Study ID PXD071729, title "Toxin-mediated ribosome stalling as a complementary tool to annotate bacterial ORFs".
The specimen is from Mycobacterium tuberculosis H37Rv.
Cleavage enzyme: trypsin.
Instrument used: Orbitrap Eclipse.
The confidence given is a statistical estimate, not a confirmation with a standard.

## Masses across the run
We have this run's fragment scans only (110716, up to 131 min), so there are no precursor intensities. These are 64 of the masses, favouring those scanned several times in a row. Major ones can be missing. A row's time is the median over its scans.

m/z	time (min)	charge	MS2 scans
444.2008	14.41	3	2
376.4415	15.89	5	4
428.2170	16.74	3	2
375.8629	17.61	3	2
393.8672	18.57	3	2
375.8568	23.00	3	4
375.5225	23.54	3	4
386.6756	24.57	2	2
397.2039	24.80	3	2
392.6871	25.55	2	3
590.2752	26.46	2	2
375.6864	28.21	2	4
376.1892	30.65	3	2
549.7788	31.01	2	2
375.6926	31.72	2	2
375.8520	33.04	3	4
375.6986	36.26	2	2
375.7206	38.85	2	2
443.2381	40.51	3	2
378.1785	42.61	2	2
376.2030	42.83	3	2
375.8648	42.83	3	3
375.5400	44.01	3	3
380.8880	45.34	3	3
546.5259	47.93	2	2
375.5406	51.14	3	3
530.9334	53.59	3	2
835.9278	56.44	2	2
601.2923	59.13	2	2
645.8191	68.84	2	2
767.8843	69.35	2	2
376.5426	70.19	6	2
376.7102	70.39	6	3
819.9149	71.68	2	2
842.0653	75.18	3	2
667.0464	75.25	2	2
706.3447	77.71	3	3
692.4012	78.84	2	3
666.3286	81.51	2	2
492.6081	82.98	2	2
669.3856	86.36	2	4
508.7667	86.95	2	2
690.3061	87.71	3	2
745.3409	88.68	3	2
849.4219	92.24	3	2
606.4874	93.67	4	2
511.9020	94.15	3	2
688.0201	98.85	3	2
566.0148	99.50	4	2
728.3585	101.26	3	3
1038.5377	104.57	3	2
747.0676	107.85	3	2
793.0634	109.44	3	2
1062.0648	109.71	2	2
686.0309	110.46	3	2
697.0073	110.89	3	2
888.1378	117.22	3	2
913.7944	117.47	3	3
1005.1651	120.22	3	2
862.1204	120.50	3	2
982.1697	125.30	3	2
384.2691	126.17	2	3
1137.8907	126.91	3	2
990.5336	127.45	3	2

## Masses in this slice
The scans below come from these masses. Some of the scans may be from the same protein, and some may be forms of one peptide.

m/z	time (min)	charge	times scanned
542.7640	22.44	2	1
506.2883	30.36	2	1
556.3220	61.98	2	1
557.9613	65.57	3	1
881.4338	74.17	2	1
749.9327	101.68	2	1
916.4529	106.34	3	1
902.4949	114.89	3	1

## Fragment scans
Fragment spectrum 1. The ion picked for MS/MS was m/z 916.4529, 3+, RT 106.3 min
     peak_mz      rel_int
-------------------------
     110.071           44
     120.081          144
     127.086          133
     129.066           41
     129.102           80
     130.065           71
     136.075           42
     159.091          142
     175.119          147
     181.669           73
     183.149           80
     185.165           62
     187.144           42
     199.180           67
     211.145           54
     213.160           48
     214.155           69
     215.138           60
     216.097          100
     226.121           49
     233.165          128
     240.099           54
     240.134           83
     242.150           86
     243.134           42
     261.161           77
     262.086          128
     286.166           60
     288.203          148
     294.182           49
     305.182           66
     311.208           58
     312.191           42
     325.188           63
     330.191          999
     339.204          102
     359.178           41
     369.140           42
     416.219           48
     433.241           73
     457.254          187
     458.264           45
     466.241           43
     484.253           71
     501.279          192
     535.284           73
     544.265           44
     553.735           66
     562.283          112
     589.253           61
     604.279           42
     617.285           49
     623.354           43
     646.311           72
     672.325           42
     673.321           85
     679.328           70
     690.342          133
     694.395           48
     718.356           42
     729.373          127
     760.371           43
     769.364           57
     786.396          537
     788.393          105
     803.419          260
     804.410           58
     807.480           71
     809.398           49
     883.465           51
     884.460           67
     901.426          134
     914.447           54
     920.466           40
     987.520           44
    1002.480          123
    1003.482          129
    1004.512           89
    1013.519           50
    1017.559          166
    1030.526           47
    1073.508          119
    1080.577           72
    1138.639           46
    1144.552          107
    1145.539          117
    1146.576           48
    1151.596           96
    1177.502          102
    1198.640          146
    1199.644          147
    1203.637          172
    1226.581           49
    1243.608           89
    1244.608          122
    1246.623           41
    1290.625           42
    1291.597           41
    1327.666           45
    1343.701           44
Candidates:
* SAQLAGEQLSRGWQSDLPTEPHPSR - uncertain, 60%
Source protein: Putative bifunctional exonuclease/endonuclease protein Rv2191 (Rv2191, P9WLJ1), if the peptide is right
Ions assigned: 175.119 y1, 1199.644 b12 isotope, 1198.640 b12, 159.091 immonium W, 1004.512 b19-18(2+), 1243.608 b23(2+), 673.321 y12-18(2+), 914.447 b17(2+), 1013.519 b19(2+), 110.071 immonium H, 920.466 y8
Apparently also in the isolation window: NM[+15.9949]ITGAAQMDGAILVVAATDGPMPQTR (3+), giving 262.086 b2, 501.279 y4, 604.279 b6, 729.373 y6, 786.396 y7, 901.426 y8, 1073.508 y10, 1144.552 y11, 1177.502 b12

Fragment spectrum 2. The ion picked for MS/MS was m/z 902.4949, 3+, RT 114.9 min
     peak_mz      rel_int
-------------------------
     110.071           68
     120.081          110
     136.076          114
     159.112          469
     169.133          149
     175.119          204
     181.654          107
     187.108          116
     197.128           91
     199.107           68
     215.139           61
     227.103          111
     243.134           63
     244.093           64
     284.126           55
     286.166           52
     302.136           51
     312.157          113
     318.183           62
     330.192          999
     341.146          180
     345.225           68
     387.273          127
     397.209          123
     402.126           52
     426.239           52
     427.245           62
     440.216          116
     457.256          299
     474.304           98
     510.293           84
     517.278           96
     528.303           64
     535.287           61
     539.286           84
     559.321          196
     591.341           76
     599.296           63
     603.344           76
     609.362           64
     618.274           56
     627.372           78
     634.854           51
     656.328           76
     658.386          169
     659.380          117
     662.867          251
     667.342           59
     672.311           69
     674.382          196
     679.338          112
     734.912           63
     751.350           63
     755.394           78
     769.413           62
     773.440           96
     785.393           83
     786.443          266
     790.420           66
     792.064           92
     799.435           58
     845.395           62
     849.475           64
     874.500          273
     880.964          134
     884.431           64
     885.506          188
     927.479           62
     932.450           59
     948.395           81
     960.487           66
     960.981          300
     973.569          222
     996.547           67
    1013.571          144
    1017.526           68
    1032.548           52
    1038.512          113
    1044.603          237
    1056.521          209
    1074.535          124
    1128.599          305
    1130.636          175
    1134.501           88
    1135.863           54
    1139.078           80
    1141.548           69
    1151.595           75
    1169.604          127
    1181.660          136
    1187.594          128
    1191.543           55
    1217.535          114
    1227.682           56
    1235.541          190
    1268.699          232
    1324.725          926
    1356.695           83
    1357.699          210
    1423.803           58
Candidates:
* EATLLVDGQELLVPVDQVQVGDLVR - secure, 99%
Source protein: Probable copper-exporting P-type ATPase V (ctpV, P9WPS3)
Ions assigned: 1324.725 y12, 1128.599 y10, 786.443 y7, 662.867 y12(2+), 1056.521 b10, 175.119 y1, 559.321 y5, 885.506 y8, 658.386 y6, 1013.571 y9, 1169.604 b11, 387.273 y3, 397.209 b4-18, 440.216 internal-PVDQ, 312.157 internal-PVD, 1038.512 b10-18, 510.293 b5-18, 539.286 internal-PVDQV, 627.372 b6, 1151.595 b11-18, 996.547 y9-17, 609.362 b6-18, 528.303 b5, 927.479 b9, 769.413 y7-17, 667.342 internal-PVDQVQ, 1423.803 y13, 1227.682 y11, 284.126 b3-18, 302.136 b3
Apparently also in the isolation window: SVANYHLM[+15.9949]SDTPENLC[+57.0215]YETVSHAVTVAESVIR (4+), giving 187.108 b2, 474.304 y4, 603.344 y5, 672.311 b6, 674.382 y6, 785.393 b7, 874.500 y8, 973.569 y9, 1044.603 y10, 1181.660 y11, 1235.541 b11, 1268.699 y12

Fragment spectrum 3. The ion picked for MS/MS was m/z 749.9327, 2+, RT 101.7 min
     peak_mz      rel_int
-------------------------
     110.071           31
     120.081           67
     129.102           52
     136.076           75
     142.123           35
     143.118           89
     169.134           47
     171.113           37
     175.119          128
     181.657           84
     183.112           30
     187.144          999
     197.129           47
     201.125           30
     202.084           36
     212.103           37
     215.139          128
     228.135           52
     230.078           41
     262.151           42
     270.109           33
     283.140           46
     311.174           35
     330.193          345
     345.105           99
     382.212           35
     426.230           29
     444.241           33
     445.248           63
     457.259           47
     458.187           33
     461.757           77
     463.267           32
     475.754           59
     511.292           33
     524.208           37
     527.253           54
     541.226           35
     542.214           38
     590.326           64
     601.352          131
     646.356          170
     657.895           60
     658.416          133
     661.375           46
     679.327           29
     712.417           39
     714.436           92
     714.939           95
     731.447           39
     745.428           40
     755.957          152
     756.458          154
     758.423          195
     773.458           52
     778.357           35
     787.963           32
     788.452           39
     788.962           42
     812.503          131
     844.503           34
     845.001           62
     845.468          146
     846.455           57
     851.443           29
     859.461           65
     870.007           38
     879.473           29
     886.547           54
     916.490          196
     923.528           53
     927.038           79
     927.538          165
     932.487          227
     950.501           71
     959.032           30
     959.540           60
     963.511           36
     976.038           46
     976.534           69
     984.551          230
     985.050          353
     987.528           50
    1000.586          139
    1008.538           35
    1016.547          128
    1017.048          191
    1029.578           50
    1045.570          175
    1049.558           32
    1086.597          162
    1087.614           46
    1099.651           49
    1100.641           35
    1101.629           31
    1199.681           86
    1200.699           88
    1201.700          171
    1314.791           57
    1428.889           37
Candidates:
* VAGATVNLDGLLTVR - probable, 90%
Source protein: Probable copper-exporting P-type ATPase V (ctpV, P9WPS3)
Ions assigned: 1000.586 y9, 658.416 y6, 175.119 y1, 143.118 a2, 1200.699 y11, 886.547 y8, 773.458 y7, 228.135 b3, 1099.651 y10, 171.113 b2, 382.212 b5-18

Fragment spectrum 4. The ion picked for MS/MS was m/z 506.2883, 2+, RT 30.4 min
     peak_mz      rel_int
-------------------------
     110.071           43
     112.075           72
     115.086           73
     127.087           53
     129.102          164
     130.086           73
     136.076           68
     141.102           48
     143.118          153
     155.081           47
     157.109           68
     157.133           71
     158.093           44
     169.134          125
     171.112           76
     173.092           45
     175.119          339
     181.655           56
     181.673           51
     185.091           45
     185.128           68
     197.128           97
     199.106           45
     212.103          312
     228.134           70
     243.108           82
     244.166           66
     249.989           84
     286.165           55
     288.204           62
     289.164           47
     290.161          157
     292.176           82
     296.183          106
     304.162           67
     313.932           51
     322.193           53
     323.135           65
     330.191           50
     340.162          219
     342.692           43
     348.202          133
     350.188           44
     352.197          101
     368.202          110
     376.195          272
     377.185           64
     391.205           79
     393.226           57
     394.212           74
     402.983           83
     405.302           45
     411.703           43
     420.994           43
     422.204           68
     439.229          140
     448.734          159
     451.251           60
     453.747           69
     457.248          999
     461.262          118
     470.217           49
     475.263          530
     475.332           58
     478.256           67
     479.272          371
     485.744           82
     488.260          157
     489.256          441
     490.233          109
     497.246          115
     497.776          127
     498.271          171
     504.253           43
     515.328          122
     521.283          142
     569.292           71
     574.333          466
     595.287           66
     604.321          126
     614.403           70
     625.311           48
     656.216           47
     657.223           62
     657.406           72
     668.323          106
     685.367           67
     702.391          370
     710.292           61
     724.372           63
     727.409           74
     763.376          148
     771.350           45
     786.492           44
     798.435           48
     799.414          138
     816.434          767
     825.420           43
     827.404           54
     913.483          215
Candidates:
* RQPDQVLR - probable, 90%
Source protein: Probable copper-exporting P-type ATPase V (ctpV, P9WPS3)
Ions assigned: 175.119 y1, 497.776 precursor-17(2+), 515.328 y4, 497.246 b4, 727.409 y6, 157.109 y1-18, 724.372 b6, 288.204 y2, 625.311 b5, 158.093 y1-17
Apparently also in the isolation window: VPNQVVSNR (2+), giving 197.128 b2, 289.164 y2, 376.195 y3, 439.229 b4, 475.263 y4, 574.333 y5, 702.391 y6, 816.434 y7, 913.483 y8

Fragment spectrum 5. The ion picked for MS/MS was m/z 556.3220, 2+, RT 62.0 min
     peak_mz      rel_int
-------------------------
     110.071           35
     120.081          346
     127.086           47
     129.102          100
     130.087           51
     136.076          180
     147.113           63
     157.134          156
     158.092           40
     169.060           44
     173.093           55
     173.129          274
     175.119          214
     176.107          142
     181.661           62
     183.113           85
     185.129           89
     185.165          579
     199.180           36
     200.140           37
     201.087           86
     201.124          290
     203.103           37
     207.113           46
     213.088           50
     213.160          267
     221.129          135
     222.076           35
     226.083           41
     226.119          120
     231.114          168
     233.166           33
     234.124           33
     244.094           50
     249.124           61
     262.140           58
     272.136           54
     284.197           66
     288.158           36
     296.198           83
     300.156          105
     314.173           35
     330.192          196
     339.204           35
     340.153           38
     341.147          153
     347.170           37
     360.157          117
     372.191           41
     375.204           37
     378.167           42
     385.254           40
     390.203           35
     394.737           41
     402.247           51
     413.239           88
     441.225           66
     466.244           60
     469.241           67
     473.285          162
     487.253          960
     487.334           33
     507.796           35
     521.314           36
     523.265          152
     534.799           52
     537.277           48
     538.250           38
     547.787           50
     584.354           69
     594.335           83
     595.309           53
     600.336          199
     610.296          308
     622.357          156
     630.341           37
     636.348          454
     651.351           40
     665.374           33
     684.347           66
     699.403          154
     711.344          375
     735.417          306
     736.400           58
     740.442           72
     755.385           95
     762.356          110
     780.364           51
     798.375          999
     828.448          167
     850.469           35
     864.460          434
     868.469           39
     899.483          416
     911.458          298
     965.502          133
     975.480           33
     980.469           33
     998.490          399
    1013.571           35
Candidates:
* VLAEVLPQDK - secure, 99%
Source protein: Probable copper-exporting P-type ATPase V (ctpV, P9WPS3)
Ions assigned: 487.253 y4, 185.165 a2, 899.483 y8, 213.160 b2, 600.336 y5, 828.448 y7, 699.403 y6, 341.147 internal-PQD, 300.156 internal-AEV, 129.102 y1-18, 413.239 b4, 469.241 y4-18, 284.197 b3, 147.113 y1, 262.140 y2, 130.087 y1-17, 372.191 y3-18, 314.173 internal-LAE, 390.203 y3, 339.204 internal-LPQ
Apparently also in the isolation window: ISISTSGGSFR (2+), giving 175.119 y1, 201.124 b2, 466.244 y4, 523.265 y5, 610.296 y6, 711.344 y7, 798.375 y8, 911.458 y9, 998.490 y10

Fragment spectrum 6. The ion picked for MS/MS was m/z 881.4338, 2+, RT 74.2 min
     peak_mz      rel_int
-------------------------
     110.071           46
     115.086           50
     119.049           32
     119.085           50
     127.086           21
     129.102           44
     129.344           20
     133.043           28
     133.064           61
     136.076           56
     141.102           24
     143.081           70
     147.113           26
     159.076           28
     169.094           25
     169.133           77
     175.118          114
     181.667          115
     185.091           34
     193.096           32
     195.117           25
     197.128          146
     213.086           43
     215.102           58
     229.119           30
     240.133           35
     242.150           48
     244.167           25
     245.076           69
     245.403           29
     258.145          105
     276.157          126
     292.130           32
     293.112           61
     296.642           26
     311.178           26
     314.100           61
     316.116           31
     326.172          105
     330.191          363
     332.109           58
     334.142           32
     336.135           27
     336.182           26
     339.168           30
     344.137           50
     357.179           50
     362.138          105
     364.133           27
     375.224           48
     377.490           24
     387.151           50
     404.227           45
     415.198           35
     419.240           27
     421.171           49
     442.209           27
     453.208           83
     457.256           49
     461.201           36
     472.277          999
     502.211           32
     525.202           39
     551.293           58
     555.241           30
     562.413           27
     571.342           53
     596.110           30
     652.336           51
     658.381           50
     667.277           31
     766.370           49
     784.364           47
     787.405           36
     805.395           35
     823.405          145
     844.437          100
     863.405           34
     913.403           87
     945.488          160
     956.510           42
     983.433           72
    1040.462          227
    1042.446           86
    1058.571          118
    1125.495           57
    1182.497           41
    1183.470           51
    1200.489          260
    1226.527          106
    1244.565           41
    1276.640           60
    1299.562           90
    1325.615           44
Candidates:
* AAVDESMLTGESVPVEK - secure, 99%
Source protein: Probable copper-exporting P-type ATPase V (ctpV, P9WPS3)
Ions assigned: 472.277 y4, 945.488 y9, 276.157 y2, 1058.571 y10, 326.172 internal-PVE, 258.145 y2-18, 844.437 y8, 143.081 b2, 314.100 internal-DES-18, 1276.640 y12, 332.109 internal-DES, 571.342 y5, 115.086 a2, 357.179 b4, 658.381 y6, 375.224 y3, 242.150 b3, 129.102 y1-18, 787.405 y7, 555.241 b6-18, 339.168 b4-18, 147.113 y1
Apparently also in the isolation window: SDIHPAYEETTVVC[+57.0215]GC[+57.0215]GNTFQTR (3+), giving 175.118 y1, 404.227 y3, 453.208 b4, 551.293 y4, 652.336 y5, 784.364 b7, 823.405 y7, 913.403 b8, 983.433 y8, 1040.462 y9, 1042.446 b9, 1200.489 y10, 1299.562 y11

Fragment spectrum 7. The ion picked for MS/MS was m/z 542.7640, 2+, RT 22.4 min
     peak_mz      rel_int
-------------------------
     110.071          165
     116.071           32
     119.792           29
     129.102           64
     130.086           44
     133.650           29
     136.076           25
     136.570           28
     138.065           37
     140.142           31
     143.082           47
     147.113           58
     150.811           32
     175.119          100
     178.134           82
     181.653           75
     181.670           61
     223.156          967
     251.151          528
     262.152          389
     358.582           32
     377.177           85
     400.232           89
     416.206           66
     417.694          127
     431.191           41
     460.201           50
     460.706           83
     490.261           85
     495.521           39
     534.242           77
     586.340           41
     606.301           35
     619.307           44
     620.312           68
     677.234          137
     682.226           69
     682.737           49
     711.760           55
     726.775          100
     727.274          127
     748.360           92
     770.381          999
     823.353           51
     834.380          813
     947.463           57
Candidates:
* HIPM[+15.9949]TNAER - probable, 90%
Source protein: CysO-cysteine peptidase (mec, P9WHS1)
Ions assigned: 770.381 y7-64, 223.156 a2, 834.380 y7, 251.151 b2, 110.071 immonium H, 417.694 y7(2+), 175.119 y1, 947.463 y8

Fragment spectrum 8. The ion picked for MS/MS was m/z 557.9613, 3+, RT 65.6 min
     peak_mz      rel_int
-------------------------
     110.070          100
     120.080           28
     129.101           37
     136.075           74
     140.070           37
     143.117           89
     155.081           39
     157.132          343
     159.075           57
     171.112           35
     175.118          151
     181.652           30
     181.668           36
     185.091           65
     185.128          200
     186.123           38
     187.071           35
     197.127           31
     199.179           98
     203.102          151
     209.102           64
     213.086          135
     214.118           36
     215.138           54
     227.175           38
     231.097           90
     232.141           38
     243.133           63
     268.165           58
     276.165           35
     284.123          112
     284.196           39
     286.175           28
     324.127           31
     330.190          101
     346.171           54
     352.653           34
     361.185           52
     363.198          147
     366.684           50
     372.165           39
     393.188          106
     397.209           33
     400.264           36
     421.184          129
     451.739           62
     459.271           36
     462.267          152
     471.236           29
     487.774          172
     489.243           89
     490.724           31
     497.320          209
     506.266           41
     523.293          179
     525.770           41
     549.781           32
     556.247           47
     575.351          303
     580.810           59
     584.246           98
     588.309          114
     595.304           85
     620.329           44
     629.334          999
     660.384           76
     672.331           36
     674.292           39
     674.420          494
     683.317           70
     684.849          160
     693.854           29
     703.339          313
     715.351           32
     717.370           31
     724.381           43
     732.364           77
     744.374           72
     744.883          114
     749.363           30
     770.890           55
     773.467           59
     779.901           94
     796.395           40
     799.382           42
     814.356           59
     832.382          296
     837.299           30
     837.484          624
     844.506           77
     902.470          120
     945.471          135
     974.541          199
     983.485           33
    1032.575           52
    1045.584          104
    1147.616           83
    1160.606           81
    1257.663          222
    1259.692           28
Candidates:
* LATEPDAHYVLVSTR - secure, 99%
Source protein: CysO-cysteine peptidase (mec, P9WHS1)
Ions assigned: 629.334 y11(2+), 837.484 y7, 674.420 y6, 157.132 a2, 575.351 y5, 1257.663 y11, 185.128 b2, 974.541 y8, 523.293 y9(2+), 487.774 y8(2+), 684.849 y12-18(2+), 462.267 y4, 203.102 internal-TE-28, 175.118 y1, 363.198 y3, 213.086 internal-PD, 421.184 internal-PDAH, 744.883 y13(2+) isotope, 284.123 internal-PDA, 1045.584 y9, 110.070 immonium H, 584.246 internal-PDAHY, 779.901 y14(2+), 231.097 internal-TE, 1160.606 y10, 136.075 immonium Y, 744.374 y13(2+), 683.317 internal-PDAHYV, 185.091 internal-PD-28, 209.102 internal-AH, 580.810 y10(2+), 268.165 b3-18, 159.075 internal-DA-28, 770.890 y14-18(2+), 346.171 y3-17, 620.329 y11-18(2+), 372.165 internal-AHY, 187.071 internal-DA, 276.165 y2, 397.209 b4-18, 490.724 b9-18(2+), 693.854 y12(2+), 471.236 internal-AHYV, 286.175 b3
Apparently also in the isolation window: ILSGGVDSTALYPPKR (3+), giving 227.175 b2, 400.264 y3, 497.320 y4, 660.384 y5, 773.467 y6, 844.506 y7, 1147.616 y10

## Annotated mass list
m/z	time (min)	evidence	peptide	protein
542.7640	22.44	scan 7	HIPM[+15.9949]TNAER	mec
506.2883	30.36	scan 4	RQPDQVLR	ctpV
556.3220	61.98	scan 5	VLAEVLPQDK	ctpV
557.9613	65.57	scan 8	LATEPDAHYVLVSTR	mec
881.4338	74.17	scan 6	AAVDESMLTGESVPVEK	ctpV
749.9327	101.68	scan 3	VAGATVNLDGLLTVR	ctpV
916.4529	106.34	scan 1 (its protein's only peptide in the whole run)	SAQLAGEQLSRGWQSDLPTEPHPSR (uncertain)	Rv2191, if the peptide is right (rests on one peptide)
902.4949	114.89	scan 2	EATLLVDGQELLVPVDQVQVGDLVR	ctpV

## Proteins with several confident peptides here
- Scans 2, 3, 4, 5 and 6: 5 peptides of Probable copper-exporting P-type ATPase V (ctpV, P9WPS3). These scans cover residues 263-287, 305-321, 327-341, 481-488 and 632-641 of its 770 residues.
- Scans 7 and 8: 2 peptides of CysO-cysteine peptidase (mec, P9WHS1). These scans cover residues 49-57 and 104-118 of its 146 residues.